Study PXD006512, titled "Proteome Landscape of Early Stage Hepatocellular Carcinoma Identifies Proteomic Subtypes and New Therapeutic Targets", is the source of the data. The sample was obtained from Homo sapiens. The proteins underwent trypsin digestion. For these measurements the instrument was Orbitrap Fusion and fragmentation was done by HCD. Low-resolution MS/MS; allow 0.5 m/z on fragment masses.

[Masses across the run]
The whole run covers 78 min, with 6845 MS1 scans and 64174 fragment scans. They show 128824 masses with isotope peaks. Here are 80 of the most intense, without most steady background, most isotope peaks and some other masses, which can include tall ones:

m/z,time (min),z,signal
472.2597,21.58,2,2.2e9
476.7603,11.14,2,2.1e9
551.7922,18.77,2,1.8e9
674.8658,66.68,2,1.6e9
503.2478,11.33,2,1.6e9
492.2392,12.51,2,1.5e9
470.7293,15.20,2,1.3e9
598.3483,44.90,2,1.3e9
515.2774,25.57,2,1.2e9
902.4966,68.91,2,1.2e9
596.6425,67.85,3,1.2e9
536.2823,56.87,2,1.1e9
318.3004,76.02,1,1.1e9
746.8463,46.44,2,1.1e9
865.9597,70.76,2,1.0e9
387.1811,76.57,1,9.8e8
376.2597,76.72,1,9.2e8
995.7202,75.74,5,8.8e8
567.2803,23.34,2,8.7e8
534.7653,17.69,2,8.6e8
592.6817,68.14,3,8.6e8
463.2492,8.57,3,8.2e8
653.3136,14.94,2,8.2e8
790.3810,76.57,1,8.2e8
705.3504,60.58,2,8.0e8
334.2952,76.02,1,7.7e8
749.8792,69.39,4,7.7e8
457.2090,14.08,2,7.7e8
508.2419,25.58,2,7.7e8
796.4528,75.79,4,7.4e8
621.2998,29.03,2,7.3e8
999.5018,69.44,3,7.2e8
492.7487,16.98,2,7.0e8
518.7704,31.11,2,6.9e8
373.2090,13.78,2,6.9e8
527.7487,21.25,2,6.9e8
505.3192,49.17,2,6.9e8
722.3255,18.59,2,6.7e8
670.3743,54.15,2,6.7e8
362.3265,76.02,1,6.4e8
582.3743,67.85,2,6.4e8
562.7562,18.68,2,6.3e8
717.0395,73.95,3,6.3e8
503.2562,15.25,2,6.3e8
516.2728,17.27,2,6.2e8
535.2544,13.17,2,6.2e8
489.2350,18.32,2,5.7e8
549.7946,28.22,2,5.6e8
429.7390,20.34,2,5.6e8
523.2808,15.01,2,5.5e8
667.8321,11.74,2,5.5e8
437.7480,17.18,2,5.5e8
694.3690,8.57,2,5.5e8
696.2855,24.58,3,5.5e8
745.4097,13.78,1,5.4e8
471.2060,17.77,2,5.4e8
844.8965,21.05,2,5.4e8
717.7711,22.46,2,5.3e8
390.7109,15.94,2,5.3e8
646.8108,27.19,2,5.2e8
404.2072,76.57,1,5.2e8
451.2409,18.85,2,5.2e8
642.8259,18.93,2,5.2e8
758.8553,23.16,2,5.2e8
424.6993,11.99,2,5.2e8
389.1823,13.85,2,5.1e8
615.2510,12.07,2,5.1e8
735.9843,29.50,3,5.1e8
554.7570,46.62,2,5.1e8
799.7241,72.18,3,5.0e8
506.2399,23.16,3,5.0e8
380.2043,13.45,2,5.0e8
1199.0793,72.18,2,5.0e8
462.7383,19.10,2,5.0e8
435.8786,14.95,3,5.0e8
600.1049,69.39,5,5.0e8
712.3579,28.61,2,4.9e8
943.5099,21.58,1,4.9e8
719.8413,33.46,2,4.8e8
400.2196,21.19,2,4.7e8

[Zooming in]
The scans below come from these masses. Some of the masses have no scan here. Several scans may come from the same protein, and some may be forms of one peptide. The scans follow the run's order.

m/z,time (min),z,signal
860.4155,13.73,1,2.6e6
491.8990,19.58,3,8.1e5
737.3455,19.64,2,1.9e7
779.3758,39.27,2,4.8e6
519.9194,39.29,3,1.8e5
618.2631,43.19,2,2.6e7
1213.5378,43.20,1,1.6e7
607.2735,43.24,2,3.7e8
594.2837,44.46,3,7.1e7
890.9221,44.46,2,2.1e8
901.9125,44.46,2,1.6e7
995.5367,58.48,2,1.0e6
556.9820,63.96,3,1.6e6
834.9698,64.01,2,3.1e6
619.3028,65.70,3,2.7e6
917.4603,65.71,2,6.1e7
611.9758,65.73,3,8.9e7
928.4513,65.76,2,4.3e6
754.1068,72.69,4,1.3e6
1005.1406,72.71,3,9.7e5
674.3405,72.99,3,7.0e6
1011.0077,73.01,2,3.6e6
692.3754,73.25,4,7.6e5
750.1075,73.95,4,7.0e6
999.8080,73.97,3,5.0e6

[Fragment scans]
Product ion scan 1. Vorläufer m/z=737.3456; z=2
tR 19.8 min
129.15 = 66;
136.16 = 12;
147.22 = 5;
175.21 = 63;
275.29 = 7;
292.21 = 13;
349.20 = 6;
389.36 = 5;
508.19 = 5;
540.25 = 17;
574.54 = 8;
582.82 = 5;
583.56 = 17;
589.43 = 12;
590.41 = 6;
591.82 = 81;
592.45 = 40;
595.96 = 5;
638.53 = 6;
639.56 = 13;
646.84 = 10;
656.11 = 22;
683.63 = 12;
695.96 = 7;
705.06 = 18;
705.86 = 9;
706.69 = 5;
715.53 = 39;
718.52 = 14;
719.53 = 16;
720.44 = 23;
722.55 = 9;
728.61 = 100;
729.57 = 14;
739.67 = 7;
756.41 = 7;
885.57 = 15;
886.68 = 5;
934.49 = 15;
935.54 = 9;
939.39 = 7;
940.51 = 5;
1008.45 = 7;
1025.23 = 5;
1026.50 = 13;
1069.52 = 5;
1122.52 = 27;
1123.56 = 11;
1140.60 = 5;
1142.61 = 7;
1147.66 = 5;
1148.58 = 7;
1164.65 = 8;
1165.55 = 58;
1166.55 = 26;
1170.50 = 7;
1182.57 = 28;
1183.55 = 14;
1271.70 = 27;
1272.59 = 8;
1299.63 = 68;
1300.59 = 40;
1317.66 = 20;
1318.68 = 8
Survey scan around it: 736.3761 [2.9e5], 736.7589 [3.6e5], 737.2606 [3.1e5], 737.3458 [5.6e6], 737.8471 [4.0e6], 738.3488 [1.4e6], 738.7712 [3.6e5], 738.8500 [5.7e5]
Ions assigned: {"175.21": "y1", "275.29": "b2-NH3", "292.21": "b2", "389.36": "b3", "540.25": "b4", "582.82": "y10-H2O 2+", "589.43": "y5", "590.41": "y5 iso1", "591.82": "y10 2+", "646.84": "y11-H2O 2+", "656.11": "y11 2+", "718.52": "y6", "728.61": "p-H2O 2+", "756.41": "b6", "934.49": "y8", "935.54": "y8 iso1", "1142.61": "a10", "1164.65": "y10-H2O", "1165.55": "y10-NH3", "1166.55": "y10-NH3 iso1", "1170.50": "b10", "1182.57": "y10", "1183.55": "y10 iso1", "1299.63": "b11", "1300.59": "b11 iso1"}
Call: YKPESEELTAER with a sodium ion in place of a proton (+21.982 Da); the site is not settled, 90%

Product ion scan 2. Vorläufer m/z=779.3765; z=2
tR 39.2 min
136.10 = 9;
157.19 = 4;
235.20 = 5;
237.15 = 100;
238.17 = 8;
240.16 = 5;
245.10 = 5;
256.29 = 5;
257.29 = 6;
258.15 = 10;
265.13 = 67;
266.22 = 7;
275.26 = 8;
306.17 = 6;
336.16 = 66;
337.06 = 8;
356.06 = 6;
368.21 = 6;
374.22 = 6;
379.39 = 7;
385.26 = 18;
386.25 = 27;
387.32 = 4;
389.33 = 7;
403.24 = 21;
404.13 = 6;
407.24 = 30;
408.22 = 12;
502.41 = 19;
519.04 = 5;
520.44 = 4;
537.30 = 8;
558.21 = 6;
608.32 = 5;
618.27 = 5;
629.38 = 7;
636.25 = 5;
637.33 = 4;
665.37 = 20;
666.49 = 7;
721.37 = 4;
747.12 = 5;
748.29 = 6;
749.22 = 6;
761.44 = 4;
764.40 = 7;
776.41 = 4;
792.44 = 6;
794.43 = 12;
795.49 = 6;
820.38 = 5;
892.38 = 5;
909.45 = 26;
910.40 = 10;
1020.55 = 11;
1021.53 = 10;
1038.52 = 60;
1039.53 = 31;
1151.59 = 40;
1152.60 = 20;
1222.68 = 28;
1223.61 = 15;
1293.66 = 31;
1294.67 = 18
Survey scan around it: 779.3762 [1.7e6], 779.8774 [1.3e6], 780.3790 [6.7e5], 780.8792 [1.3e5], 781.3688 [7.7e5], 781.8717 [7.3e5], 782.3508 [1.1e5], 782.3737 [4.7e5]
Ions assigned: {"136.10": "imm. Y", "237.15": "a2", "258.15": "y2-NH3", "265.13": "b2", "275.26": "y2", "336.16": "b3", "385.26": "y3-H2O", "386.25": "y3-NH3", "387.32": "y3-NH3 iso1", "403.24": "y3", "404.13": "y3 iso1", "407.24": "b4", "502.41": "y4", "520.44": "b5", "665.37": "y5", "666.49": "y5 iso1", "764.40": "b7", "776.41": "y6-H2O", "794.43": "y6", "795.49": "y6 iso1", "892.38": "y7-NH3", "909.45": "y7", "910.40": "y7 iso1", "1020.55": "y8-H2O", "1038.52": "y8", "1039.53": "y8 iso1", "1151.59": "y9", "1152.60": "y9 iso1", "1222.68": "y10", "1223.61": "y10 iso1", "1293.66": "y11", "1294.67": "y11 iso1"}
Call: TYAAIEDEYVQQK, 99%

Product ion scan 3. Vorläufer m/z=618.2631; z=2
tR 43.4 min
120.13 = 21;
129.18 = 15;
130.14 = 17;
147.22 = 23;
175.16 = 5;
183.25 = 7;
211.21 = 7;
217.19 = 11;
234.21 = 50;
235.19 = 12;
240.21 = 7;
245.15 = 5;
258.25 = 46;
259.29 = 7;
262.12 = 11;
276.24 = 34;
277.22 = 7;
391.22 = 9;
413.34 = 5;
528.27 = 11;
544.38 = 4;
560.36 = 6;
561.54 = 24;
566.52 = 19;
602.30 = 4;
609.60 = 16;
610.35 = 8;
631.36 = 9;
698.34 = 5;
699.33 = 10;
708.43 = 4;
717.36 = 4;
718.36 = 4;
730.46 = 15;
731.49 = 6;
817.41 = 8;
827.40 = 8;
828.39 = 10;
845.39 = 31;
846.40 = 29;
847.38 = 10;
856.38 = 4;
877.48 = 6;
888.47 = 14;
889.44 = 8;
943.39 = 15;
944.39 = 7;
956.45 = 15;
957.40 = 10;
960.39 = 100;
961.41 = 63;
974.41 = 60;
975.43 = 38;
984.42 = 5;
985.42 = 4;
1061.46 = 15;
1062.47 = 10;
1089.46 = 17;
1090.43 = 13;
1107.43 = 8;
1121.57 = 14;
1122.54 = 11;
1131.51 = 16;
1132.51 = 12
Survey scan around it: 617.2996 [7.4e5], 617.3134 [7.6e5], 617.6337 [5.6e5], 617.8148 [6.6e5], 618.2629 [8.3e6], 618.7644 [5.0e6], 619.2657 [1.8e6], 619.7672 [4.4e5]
Ions assigned: {"120.13": "imm. F", "129.18": "y1-H2O", "130.14": "y1-NH3", "147.22": "y1", "234.21": "a2", "245.15": "b2-NH3", "262.12": "b2", "276.24": "y2", "391.22": "b3 or y3", "528.27": "b4", "561.54": "y9 2+", "609.60": "p-H2O 2+", "698.34": "b6", "708.43": "y6", "817.41": "a7", "827.40": "b7-H2O or y7-H2O", "828.39": "b7-NH3 or y7-NH3", "845.39": "y7", "943.39": "b8-NH3", "944.39": "b8-NH3 iso1", "956.45": "y8-H2O", "960.39": "b8", "961.41": "b8 iso1", "974.41": "y8", "975.43": "y8 iso1", "1061.46": "a9", "1089.46": "b9", "1090.43": "b9 iso1", "1121.57": "y9", "1122.54": "y9 iso1"}
Call: NFEDVAFDEK with a sodium ion in place of a proton (+21.982 Da); the site is not settled, 90%

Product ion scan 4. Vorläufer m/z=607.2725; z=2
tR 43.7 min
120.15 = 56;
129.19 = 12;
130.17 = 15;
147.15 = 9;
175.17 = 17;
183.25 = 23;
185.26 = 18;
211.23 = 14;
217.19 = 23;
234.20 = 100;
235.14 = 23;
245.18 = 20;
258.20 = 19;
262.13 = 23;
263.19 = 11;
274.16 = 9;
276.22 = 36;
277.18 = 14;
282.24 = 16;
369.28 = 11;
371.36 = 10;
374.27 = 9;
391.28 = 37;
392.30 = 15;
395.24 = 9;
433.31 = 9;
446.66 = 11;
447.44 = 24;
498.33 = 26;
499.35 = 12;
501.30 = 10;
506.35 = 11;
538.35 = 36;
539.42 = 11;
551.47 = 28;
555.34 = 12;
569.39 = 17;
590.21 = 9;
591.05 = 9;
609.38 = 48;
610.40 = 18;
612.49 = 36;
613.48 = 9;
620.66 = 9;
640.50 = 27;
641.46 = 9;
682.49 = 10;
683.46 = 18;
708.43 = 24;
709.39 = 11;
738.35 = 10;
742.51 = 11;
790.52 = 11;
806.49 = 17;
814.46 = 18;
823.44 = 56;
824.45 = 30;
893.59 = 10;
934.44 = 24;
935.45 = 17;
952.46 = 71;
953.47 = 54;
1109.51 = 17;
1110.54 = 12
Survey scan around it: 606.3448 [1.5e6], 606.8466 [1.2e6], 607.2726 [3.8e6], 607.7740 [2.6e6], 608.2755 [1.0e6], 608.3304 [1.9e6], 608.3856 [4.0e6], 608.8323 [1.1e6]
Against scan 3, this peptide measures about 21.98 Da lighter. Recurring here: that scan's b2, y1, y2 and y6. Shifted by that mass: that scan's b4 to 506.35, y7 to 823.44, y8 to 952.46.
Ions assigned: {"120.15": "imm. F", "129.19": "y1-H2O", "130.17": "y1-NH3", "147.15": "y1", "234.20": "a2", "245.18": "b2-NH3", "258.20": "y2-H2O", "262.13": "b2", "276.22": "y2", "374.27": "y3-NH3 or b3-NH3", "391.28": "y3", "506.35": "b4", "538.35": "y4", "539.42": "y4 iso1", "609.38": "y5", "610.40": "y5 iso1", "708.43": "y6", "709.39": "y6 iso1", "806.49": "b7-NH3 or y7-NH3", "823.44": "y7", "824.45": "y7 iso1", "934.44": "y8-H2O", "952.46": "y8", "953.47": "y8 iso1"}
Call: NFEDVAFDEK, 99%

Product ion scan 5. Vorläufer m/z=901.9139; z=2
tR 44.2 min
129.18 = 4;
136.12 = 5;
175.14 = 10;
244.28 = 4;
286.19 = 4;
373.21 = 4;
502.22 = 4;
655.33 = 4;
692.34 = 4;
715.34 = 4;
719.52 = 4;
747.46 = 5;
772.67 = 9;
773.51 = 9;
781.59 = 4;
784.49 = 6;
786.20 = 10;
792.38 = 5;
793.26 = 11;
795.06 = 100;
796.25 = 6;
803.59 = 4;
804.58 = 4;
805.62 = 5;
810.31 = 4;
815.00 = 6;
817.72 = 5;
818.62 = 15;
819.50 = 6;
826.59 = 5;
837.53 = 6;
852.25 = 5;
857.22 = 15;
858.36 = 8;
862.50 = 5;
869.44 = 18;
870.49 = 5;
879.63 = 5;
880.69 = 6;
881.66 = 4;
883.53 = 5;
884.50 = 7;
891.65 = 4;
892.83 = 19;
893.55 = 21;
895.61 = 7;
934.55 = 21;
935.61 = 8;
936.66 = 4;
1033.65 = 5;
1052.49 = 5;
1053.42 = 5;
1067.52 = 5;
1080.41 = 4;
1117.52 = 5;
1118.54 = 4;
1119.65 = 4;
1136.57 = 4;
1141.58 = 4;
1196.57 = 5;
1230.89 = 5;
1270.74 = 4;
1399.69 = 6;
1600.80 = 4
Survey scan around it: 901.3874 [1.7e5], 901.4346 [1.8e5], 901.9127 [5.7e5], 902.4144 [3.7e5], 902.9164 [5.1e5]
Ions assigned: {"136.12": "imm. Y", "175.14": "y1", "286.19": "b3", "786.20": "y14-H2O 2+", "795.06": "y14 2+", "803.59": "y7-H2O", "804.58": "y7-NH3", "869.44": "b8", "870.49": "b8 iso1", "892.83": "p-H2O 2+", "934.55": "y8", "935.61": "y8 iso1", "1136.57": "y10", "1399.69": "y12-NH3", "1600.80": "a15"}
Call: VDATEESDLAQQYGVR with a sodium ion in place of a proton (+21.982 Da) (unlocalised), 40%

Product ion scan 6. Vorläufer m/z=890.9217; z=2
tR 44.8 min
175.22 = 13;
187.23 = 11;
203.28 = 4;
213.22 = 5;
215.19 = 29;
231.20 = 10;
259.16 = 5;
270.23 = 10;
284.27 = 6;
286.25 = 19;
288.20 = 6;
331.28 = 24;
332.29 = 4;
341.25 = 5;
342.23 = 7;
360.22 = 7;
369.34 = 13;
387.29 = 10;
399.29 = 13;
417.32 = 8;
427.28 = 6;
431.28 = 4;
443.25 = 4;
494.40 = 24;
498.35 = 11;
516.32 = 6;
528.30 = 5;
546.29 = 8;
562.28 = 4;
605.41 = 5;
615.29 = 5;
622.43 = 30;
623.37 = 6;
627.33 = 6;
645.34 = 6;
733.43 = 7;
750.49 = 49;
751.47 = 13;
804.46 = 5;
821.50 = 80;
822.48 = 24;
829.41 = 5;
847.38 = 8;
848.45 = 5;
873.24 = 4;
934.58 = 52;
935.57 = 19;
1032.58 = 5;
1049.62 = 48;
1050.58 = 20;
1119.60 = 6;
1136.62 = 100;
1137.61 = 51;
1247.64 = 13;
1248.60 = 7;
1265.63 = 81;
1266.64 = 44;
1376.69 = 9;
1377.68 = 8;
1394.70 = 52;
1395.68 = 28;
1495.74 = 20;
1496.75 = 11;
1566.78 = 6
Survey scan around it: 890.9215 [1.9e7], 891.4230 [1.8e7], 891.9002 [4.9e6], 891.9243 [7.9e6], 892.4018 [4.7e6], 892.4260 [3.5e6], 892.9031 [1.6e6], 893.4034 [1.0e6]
Ions assigned: {"175.22": "y1", "187.23": "a2", "215.19": "b2", "286.25": "b3", "331.28": "y3", "369.34": "b4-H2O", "387.29": "b4", "494.40": "y4", "498.35": "b5-H2O", "516.32": "b5", "605.41": "y5-NH3", "622.43": "y5", "623.37": "y5 iso1", "627.33": "b6-H2O", "645.34": "b6", "733.43": "y6-NH3", "750.49": "y6", "751.47": "y6 iso1", "804.46": "y7-NH3", "821.50": "y7", "822.48": "y7 iso1", "829.41": "b8-H2O", "847.38": "b8", "848.45": "b8 iso1", "934.58": "y8", "935.57": "y8 iso1", "1032.58": "y9-NH3", "1049.62": "y9", "1050.58": "y9 iso1", "1119.60": "y10-NH3", "1136.62": "y10", "1137.61": "y10 iso1", "1247.64": "y11-H2O", "1265.63": "y11", "1266.64": "y11 iso1", "1376.69": "y12-H2O", "1394.70": "y12", "1395.68": "y12 iso1", "1495.74": "y13", "1496.75": "y13 iso1", "1566.78": "y14"}
Call: VDATEESDLAQQYGVR, 99%

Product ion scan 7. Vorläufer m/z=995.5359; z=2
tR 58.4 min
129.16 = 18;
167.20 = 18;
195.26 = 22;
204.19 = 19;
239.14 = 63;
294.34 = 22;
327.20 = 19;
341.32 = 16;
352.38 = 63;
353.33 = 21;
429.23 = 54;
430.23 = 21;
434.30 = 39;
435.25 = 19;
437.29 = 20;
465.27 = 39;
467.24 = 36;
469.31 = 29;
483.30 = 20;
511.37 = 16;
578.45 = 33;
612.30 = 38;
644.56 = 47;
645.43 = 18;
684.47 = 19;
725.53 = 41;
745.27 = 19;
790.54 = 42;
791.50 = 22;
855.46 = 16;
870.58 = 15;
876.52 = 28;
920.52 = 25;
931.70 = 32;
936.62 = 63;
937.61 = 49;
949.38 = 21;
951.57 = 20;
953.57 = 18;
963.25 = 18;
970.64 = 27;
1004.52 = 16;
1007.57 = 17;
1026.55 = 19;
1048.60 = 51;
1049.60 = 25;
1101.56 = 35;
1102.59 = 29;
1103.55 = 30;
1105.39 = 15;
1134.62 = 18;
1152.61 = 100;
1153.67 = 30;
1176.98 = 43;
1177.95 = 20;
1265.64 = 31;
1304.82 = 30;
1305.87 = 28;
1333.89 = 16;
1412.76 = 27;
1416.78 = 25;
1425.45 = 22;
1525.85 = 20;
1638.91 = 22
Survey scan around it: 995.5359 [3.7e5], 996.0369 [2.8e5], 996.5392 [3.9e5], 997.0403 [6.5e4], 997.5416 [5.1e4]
Ions assigned: {"129.16": "y1-H2O", "204.19": "y2", "239.14": "b2", "352.38": "b3", "353.33": "b3 iso1", "437.29": "a4", "465.27": "b4", "578.45": "b5", "684.47": "y6", "725.53": "b6", "876.52": "y15 2+", "1134.62": "y10-H2O", "1152.61": "y10", "1153.67": "y10 iso1", "1265.64": "y11", "1412.76": "y12", "1525.85": "y13", "1638.91": "y14"}
Call: THILLFLPK[+57.0215]SVSDYDGK, 70%

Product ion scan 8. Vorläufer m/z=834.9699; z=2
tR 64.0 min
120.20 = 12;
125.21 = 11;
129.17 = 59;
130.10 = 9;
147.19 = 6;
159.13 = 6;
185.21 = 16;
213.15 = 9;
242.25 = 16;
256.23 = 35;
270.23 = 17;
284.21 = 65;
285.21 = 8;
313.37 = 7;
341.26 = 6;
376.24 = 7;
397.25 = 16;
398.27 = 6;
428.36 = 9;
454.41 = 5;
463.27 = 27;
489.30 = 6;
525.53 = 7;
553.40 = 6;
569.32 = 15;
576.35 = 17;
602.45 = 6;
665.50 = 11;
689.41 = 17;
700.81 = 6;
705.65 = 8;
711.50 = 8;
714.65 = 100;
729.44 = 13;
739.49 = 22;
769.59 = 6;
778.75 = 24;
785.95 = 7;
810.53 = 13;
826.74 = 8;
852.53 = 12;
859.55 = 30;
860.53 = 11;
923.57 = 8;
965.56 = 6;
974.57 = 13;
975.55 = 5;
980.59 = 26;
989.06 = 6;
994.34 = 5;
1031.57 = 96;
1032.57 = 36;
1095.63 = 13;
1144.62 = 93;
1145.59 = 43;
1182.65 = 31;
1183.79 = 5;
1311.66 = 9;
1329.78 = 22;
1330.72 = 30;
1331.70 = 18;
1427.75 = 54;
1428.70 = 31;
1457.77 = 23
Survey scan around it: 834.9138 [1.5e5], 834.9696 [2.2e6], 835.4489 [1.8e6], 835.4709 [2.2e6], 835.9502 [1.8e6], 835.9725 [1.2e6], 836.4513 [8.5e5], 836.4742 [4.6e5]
Ions assigned: {"129.17": "y1-H2O", "147.19": "y1", "159.13": "imm. W", "242.25": "b2", "376.24": "y4", "463.27": "y5", "525.53": "b4", "576.35": "y6", "689.41": "y7", "714.65": "y14 2+", "769.59": "y15-H2O 2+", "778.75": "y15 2+", "810.53": "b7", "859.55": "y9", "860.53": "y9 iso1", "974.57": "y10", "975.55": "y10 iso1", "980.59": "b9", "1031.57": "y11", "1032.57": "y11 iso1", "1144.62": "y12", "1145.59": "y12 iso1", "1330.72": "y13", "1331.70": "y13 iso1", "1427.75": "y14", "1428.70": "y14 iso1"}
Call: LKPWLGDGLLLSGGDK, 99%

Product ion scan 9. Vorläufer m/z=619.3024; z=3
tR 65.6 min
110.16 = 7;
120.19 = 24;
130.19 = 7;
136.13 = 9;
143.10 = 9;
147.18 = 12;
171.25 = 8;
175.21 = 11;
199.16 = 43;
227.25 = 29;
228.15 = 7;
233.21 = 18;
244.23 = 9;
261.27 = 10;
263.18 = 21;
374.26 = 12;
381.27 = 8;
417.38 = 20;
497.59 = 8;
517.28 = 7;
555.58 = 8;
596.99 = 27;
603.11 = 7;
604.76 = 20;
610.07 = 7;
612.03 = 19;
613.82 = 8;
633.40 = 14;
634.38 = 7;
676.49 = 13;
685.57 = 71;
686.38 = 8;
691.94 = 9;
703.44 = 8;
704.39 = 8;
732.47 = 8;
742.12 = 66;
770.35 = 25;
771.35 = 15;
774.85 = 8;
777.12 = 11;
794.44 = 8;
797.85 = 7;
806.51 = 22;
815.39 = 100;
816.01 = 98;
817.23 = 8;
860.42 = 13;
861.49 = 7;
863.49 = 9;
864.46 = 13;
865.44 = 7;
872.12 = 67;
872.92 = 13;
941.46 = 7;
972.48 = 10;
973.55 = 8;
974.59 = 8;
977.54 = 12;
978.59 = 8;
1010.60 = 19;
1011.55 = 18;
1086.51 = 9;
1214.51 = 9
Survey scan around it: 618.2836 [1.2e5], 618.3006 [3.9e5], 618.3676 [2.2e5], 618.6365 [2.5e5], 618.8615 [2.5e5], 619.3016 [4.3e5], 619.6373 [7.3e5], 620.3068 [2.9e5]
Ions assigned: {"110.16": "imm. H", "120.19": "imm. F", "175.21": "y1", "199.16": "a2", "227.25": "b2", "374.26": "b3", "417.38": "y3", "555.58": "y9 2+", "612.03": "y10 2+", "633.40": "y5", "676.49": "y11-H2O 2+", "685.57": "y11 2+", "742.12": "y12 2+", "770.35": "y6", "771.35": "y6 iso1", "806.51": "y13-H2O 2+", "815.39": "y13 2+", "872.12": "y14 2+", "972.48": "y8", "1086.51": "b9"}
Call: ILFIFIDSDHTDNQR with a sodium ion in place of a proton (+21.982 Da) (unlocalised), 90%

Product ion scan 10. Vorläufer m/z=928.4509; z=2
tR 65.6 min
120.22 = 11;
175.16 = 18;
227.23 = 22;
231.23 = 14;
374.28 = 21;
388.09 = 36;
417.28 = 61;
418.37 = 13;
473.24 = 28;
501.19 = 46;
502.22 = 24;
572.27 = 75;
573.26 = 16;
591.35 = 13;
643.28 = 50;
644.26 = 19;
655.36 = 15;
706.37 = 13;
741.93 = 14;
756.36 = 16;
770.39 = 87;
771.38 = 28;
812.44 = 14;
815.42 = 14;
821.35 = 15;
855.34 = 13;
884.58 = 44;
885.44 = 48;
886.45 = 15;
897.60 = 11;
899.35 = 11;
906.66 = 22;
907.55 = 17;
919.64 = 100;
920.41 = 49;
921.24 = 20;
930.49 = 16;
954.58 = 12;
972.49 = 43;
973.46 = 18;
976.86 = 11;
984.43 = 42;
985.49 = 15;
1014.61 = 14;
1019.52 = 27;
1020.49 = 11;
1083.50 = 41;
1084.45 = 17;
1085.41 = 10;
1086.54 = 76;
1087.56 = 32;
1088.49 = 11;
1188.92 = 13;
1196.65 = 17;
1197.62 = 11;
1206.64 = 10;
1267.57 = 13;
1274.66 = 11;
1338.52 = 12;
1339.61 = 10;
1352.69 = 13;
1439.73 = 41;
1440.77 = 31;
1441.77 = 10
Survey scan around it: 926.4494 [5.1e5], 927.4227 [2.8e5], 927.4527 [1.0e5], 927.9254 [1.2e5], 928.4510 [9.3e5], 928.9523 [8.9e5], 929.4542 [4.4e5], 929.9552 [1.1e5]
The same neutral mass as scan 9, at another charge and at about the same time. Recurring here: that scan's b3, b9, y1, y3, y6, y8, y12 2+ and y13 2+.
Ions assigned: {"120.22": "imm. F", "175.16": "y1", "227.23": "b2", "374.28": "b3", "417.28": "y3", "418.37": "y3 iso1", "741.93": "y12 2+", "770.39": "y6", "771.38": "y6 iso1", "815.42": "y13 2+", "884.58": "b7", "885.44": "y7", "886.45": "y7 iso1", "919.64": "p-H2O 2+", "972.49": "y8", "973.46": "y8 iso1", "1086.54": "b9", "1087.56": "b9 iso1", "1439.73": "b12", "1440.77": "b12 iso1"}
Call: ILFIFIDSDHTDNQR and a sodium ion in place of a proton (+21.982 Da), position not fixed by the fragments, 90%

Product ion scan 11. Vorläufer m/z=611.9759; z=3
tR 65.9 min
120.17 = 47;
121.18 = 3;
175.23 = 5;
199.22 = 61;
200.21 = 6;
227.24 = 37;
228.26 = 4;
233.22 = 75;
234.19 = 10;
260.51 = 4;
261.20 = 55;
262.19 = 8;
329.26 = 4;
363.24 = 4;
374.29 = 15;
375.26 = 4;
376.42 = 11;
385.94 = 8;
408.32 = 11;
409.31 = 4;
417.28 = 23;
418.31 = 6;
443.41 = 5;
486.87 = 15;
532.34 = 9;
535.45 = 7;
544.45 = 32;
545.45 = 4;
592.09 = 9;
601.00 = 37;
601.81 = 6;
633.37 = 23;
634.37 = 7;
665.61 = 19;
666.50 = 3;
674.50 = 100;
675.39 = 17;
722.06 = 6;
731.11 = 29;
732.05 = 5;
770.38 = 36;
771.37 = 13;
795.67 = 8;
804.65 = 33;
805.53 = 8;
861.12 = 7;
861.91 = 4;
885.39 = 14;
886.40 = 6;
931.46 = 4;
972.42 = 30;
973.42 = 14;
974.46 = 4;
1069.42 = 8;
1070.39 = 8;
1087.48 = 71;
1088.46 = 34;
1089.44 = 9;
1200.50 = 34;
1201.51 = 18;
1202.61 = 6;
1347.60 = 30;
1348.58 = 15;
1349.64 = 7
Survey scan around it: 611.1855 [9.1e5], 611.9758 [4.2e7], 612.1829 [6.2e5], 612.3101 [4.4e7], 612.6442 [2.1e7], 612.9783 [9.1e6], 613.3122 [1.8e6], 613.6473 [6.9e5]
Relative to scan 9, this peptide measures about 21.98 Da lighter. Recurring here: that scan's b2, b3, y1, y3, y5, y6 and y8. Moved by the same mass, divided by the ion's charge: scan 9's y9 2+ to 544.45, y10 2+ to 601.00, y11 2+ to 674.50, y12 2+ to 731.11, y13 2+ to 804.65.
Ions assigned: {"120.17": "imm. F", "175.23": "y1", "199.22": "a2", "227.24": "b2", "363.24": "y9 3+", "374.29": "b3", "375.26": "b3 iso1", "385.94": "y6 2+", "417.28": "y3", "418.31": "y3 iso1", "443.41": "y7 2+", "486.87": "y8 2+", "532.34": "y4", "544.45": "y9 2+", "601.00": "y10 2+", "633.37": "y5", "674.50": "y11 2+", "731.11": "y12 2+", "770.38": "y6", "771.37": "y6 iso1", "804.65": "y13 2+", "861.12": "y14 2+", "885.39": "y7", "886.40": "y7 iso1", "931.46": "b8-H2O", "972.42": "y8", "973.42": "y8 iso1", "1069.42": "y9-H2O", "1070.39": "y9-NH3", "1087.48": "y9", "1088.46": "y9 iso1", "1200.50": "y10", "1201.51": "y10 iso1", "1347.60": "y11", "1348.58": "y11 iso1"}
Call: ILFIFIDSDHTDNQR, 99%

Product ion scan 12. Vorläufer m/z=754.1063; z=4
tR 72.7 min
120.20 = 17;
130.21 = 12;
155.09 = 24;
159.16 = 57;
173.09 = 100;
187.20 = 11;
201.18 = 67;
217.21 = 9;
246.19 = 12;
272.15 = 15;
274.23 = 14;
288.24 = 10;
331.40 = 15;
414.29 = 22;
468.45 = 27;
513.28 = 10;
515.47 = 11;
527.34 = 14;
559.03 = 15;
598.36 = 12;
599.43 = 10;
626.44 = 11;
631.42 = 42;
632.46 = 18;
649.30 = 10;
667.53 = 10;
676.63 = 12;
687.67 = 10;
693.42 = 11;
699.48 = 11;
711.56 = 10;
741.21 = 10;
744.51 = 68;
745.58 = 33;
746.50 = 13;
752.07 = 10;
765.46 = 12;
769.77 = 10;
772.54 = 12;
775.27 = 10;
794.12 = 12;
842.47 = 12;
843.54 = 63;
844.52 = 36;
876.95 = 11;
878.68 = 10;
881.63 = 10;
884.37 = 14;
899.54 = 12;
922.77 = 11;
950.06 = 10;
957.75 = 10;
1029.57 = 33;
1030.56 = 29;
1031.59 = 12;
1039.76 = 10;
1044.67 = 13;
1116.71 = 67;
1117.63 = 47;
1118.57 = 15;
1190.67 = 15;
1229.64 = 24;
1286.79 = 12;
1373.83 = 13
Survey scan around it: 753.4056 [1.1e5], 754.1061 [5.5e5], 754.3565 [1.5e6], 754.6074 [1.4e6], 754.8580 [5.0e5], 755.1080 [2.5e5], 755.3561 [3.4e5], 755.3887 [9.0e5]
Ions assigned: {"120.20": "imm. F", "159.16": "imm. W", "173.09": "a2", "201.18": "b2", "272.15": "b3", "331.40": "y3", "468.45": "y4", "515.47": "y8 2+", "559.03": "y9 2+", "631.42": "y5", "632.46": "y5 iso1", "687.67": "y12 2+", "744.51": "y6", "745.58": "y6 iso1", "794.12": "y21 3+", "843.54": "y7", "844.52": "y7 iso1", "881.63": "y16 2+", "950.06": "y17 2+", "1029.57": "y8", "1116.71": "y9", "1117.63": "y9 iso1", "1229.64": "y10", "1286.79": "y11", "1373.83": "y12"}
Call: AEADTFM[+15.9949]FEGHDTTASGLSWVLYHLAK, 99%

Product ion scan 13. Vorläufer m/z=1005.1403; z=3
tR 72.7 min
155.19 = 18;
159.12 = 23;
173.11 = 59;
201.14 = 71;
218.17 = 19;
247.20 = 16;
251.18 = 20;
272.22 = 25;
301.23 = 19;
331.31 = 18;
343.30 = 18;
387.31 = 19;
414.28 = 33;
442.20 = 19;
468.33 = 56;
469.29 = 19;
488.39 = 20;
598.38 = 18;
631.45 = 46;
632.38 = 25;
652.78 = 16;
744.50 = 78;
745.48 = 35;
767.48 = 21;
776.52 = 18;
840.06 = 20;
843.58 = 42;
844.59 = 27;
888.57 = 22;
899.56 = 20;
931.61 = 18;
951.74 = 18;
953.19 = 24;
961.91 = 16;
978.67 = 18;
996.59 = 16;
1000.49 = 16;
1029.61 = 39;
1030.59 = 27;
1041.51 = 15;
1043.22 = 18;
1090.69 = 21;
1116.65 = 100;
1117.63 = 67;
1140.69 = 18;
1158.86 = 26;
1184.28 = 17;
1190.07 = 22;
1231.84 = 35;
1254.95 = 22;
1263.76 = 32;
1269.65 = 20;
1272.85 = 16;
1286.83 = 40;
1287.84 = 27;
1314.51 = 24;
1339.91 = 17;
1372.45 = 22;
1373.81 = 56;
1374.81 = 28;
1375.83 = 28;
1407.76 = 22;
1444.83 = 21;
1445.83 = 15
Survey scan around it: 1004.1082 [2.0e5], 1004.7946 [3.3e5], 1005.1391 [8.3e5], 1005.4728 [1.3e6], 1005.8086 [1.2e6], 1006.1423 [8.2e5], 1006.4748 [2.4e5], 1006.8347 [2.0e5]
Same neutral mass as scan 12, at another charge and at about the same time. The peaks in common include that scan's y4, y5, y6, y7, y8, y9, y11 and y12.
Ions assigned: {"159.12": "imm. W", "173.11": "a2", "201.14": "b2", "218.17": "y2", "272.22": "b3", "331.31": "y3", "387.31": "b4", "468.33": "y4", "469.29": "y4 iso1", "488.39": "b5", "631.45": "y5", "652.78": "y18 3+", "744.50": "y6", "745.48": "y6 iso1", "776.52": "b14-H2O 2+", "843.58": "y7", "844.59": "y7 iso1", "978.67": "y18 2+", "1029.61": "y8", "1030.59": "y8 iso1", "1043.22": "y19 2+", "1116.65": "y9", "1117.63": "y9 iso1", "1190.07": "y21 2+", "1263.76": "y22 2+", "1286.83": "y11", "1287.84": "y11 iso1", "1314.51": "y23 2+", "1373.81": "y12", "1374.81": "y12 iso1", "1444.83": "y13", "1445.83": "y13 iso1"}
Call: AEADTFM[+15.9949]FEGHDTTASGLSWVLYHLAK, 99%

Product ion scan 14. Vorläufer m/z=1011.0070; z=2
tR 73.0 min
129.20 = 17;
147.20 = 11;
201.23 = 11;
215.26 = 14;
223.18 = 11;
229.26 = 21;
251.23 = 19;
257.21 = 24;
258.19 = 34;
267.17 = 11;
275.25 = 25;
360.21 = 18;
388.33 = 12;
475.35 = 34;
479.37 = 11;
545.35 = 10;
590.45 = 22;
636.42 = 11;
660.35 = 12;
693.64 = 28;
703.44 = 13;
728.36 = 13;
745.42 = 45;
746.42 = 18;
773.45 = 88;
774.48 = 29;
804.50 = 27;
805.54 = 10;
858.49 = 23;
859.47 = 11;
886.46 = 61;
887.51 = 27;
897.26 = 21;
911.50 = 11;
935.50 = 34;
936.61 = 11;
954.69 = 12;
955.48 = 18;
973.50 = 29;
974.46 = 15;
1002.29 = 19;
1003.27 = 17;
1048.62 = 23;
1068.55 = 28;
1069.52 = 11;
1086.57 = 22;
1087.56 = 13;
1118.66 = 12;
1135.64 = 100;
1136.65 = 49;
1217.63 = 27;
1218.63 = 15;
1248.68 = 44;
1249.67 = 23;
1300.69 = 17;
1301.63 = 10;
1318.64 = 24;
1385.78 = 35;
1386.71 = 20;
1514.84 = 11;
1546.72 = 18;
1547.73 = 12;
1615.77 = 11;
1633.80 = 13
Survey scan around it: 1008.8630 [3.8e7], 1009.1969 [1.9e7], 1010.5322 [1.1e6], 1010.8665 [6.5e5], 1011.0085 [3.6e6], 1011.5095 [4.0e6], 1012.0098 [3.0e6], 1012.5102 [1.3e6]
Ions assigned: {"147.20": "y1", "201.23": "a2", "229.26": "b2", "257.21": "y2-H2O", "258.19": "y2-NH3", "275.25": "y2", "360.21": "b3", "388.33": "y3", "475.35": "y4", "479.37": "a4", "590.45": "y5", "636.42": "b5", "693.64": "y12 2+", "703.44": "y6", "745.42": "a6", "773.45": "b6", "774.48": "b6 iso1", "804.50": "y7", "805.54": "y7 iso1", "858.49": "a7", "886.46": "b7", "887.51": "b7 iso1", "897.26": "y15 2+", "935.50": "y8", "936.61": "y8 iso1", "954.69": "y16 2+", "955.48": "b8-H2O", "973.50": "b8", "974.46": "b8 iso1", "1002.29": "p-H2O 2+", "1048.62": "y9", "1068.55": "b9-H2O", "1069.52": "b9-H2O iso1", "1086.57": "b9", "1087.56": "b9 iso1", "1118.66": "y10-NH3", "1135.64": "y10", "1136.65": "y10 iso1", "1217.63": "b10", "1218.63": "b10 iso1", "1248.68": "y11", "1249.67": "y11 iso1", "1300.69": "b11-H2O", "1301.63": "b11-H2O iso1", "1318.64": "b11", "1385.78": "y12", "1386.71": "y12 iso1", "1514.84": "y13", "1546.72": "b13", "1547.73": "b13 iso1", "1615.77": "b14-H2O", "1633.80": "b14"}
Call: LDMFEHISLMTLDSLQK, 99%

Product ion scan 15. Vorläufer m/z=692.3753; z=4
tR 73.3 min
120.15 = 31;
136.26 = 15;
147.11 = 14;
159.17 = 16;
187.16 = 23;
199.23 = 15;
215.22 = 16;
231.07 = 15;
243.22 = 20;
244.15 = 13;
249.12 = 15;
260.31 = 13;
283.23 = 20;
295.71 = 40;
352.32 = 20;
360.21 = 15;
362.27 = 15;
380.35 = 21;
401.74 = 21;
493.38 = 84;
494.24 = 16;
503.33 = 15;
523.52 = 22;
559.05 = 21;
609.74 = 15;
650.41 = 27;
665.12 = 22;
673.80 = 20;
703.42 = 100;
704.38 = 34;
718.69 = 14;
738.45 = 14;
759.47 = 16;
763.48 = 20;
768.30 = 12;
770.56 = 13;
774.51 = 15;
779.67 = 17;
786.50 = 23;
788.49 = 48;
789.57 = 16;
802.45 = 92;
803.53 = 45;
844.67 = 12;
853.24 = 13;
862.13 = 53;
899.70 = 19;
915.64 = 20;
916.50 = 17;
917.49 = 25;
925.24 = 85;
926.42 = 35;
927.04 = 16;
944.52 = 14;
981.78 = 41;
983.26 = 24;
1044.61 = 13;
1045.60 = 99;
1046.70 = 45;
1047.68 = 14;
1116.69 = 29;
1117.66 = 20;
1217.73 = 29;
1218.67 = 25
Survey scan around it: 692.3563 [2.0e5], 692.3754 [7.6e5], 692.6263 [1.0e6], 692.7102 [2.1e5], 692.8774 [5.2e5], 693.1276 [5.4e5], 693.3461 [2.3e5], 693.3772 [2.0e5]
Ions assigned: {"120.15": "imm. F", "147.11": "y1", "243.22": "y2-NH3", "260.31": "y2", "295.71": "b5 2+", "352.32": "b6 2+ or a3", "362.27": "b3-H2O", "380.35": "b3", "401.74": "b7 2+", "493.38": "b4", "494.24": "b4 iso1", "503.33": "y5", "559.05": "y10 2+", "650.41": "y6", "703.42": "b6", "704.38": "b6 iso1", "763.48": "y7", "774.51": "a7 or b20 3+", "788.49": "y14 2+", "802.45": "b7", "803.53": "b7 iso1", "862.13": "y15 2+", "915.64": "b8", "983.26": "y17 2+", "1044.61": "b9", "1045.60": "y9", "1046.70": "y9 iso1", "1116.69": "y10", "1117.66": "y10 iso1", "1217.73": "y11", "1218.67": "y11 iso1"}
Call: HNQLPLVIEFTEQTAPK[+57.0215]IFGGEIK, 75%

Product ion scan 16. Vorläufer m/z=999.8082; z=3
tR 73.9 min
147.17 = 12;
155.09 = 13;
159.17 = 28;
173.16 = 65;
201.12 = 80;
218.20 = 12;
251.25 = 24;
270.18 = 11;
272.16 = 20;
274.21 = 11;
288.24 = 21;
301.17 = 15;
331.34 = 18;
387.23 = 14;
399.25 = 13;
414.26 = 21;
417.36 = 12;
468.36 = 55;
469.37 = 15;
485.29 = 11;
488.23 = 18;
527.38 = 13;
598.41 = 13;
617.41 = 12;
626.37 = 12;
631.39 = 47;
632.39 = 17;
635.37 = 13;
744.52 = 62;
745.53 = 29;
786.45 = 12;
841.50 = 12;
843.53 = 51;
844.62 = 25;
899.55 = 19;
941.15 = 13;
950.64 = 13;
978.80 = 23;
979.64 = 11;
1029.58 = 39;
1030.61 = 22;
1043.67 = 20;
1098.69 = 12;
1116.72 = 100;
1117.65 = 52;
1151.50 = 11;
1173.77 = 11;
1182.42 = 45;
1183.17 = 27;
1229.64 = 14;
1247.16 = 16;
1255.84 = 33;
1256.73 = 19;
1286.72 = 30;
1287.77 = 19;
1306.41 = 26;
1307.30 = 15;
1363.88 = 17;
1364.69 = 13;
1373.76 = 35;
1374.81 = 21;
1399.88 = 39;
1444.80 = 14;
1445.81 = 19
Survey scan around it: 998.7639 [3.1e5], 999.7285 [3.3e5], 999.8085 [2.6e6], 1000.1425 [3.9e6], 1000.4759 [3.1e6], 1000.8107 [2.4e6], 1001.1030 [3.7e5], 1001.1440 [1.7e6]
Relative to scan 12, this peptide measures about 15.99 Da lighter. Shared peaks include that scan's y4, y5, y6, y7, y8, y10, y11 and y12.
Ions assigned: {"147.17": "y1", "159.17": "imm. W", "173.16": "a2", "201.12": "b2", "218.20": "y2", "272.16": "b3", "331.34": "y3", "387.23": "b4", "468.36": "y4", "469.37": "y4 iso1", "488.23": "b5", "631.39": "y5", "632.39": "y5 iso1", "635.37": "b6", "744.52": "y6", "745.53": "y6 iso1", "843.53": "y7", "844.62": "y7 iso1", "941.15": "y17-H2O 2+ or b18 2+", "978.80": "y18 2+", "1029.58": "y8", "1030.61": "y8 iso1", "1098.69": "y9-H2O", "1116.72": "y9 or y20 2+", "1182.42": "y21 2+", "1229.64": "y10", "1255.84": "y22 2+", "1286.72": "y11", "1287.77": "y11 iso1", "1306.41": "y23 2+", "1363.88": "y24 2+", "1373.76": "y12", "1374.81": "y12 iso1", "1444.80": "y13"}
Call: AEADTFMFEGHDTTASGLSWVLYHLAK, 99%

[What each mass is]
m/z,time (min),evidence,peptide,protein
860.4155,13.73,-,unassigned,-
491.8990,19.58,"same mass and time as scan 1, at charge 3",YKPESEELTAER with a sodium ion in place of a proton (+21.982 Da) (unlocalised),P4HB
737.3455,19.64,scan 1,"YKPESEELTAER plus a sodium ion in place of a proton (+21.982 Da), site not determined",P4HB
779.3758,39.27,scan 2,TYAAIEDEYVQQK,APOL3
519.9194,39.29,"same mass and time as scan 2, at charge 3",TYAAIEDEYVQQK,APOL3
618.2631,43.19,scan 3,"NFEDVAFDEK plus a sodium ion in place of a proton (+21.982 Da), site not determined",P4HB
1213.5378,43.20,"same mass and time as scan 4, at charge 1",NFEDVAFDEK,P4HB
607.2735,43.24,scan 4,NFEDVAFDEK,P4HB
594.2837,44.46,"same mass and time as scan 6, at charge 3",VDATEESDLAQQYGVR,P4HB
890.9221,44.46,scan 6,VDATEESDLAQQYGVR,P4HB
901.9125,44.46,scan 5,VDATEESDLAQQYGVR with a sodium ion in place of a proton (+21.982 Da) (unlocalised) (only a guess),"P4HB, if the peptide is right"
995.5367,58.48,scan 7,THILLFLPK[+57.0215]SVSDYDGK (uncertain),"P4HB, if the peptide is right"
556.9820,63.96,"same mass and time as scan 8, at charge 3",LKPWLGDGLLLSGGDK,CYP4F11
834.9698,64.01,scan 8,LKPWLGDGLLLSGGDK,CYP4F11
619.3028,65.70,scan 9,ILFIFIDSDHTDNQR with a sodium ion in place of a proton (+21.982 Da) (unlocalised),P4HB
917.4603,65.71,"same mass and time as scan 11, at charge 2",ILFIFIDSDHTDNQR,P4HB
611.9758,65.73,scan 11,ILFIFIDSDHTDNQR,P4HB
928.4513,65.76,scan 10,ILFIFIDSDHTDNQR + a sodium ion in place of a proton (+21.982 Da) (site open),P4HB
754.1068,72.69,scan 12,AEADTFM[+15.9949]FEGHDTTASGLSWVLYHLAK,CYP4F11 (or a close relative)
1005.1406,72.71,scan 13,AEADTFM[+15.9949]FEGHDTTASGLSWVLYHLAK,CYP4F11 (or a close relative)
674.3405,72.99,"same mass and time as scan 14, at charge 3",LDMFEHISLMTLDSLQK,CYP4F11 (or a close relative)
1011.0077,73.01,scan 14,LDMFEHISLMTLDSLQK,CYP4F11 (or a close relative)
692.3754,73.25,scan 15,HNQLPLVIEFTEQTAPK[+57.0215]IFGGEIK (uncertain),"P4HB, if the peptide is right"
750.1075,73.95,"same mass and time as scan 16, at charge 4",AEADTFMFEGHDTTASGLSWVLYHLAK,CYP4F11 (or a close relative)
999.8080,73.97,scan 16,AEADTFMFEGHDTTASGLSWVLYHLAK,CYP4F11 (or a close relative)

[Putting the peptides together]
- Scans 1, 3, 4, 6, 9, 10 and 11: 4 peptides of Protein disulfide-isomerase (P4HB, P07237). These scans cover residues 82-97, 286-300, 327-338 and 376-385 of its 508 residues. Scans 5, 7 and 15 may belong here too.
- Scans 8, 12, 13, 14 and 16: 3 peptides of Cytochrome P450 4F11 (CYP4F11, Q9HBI6). These scans cover residues 128-143, 189-205 and 320-346 of its 524 residues. 2 of the peptides could also come from a close relative.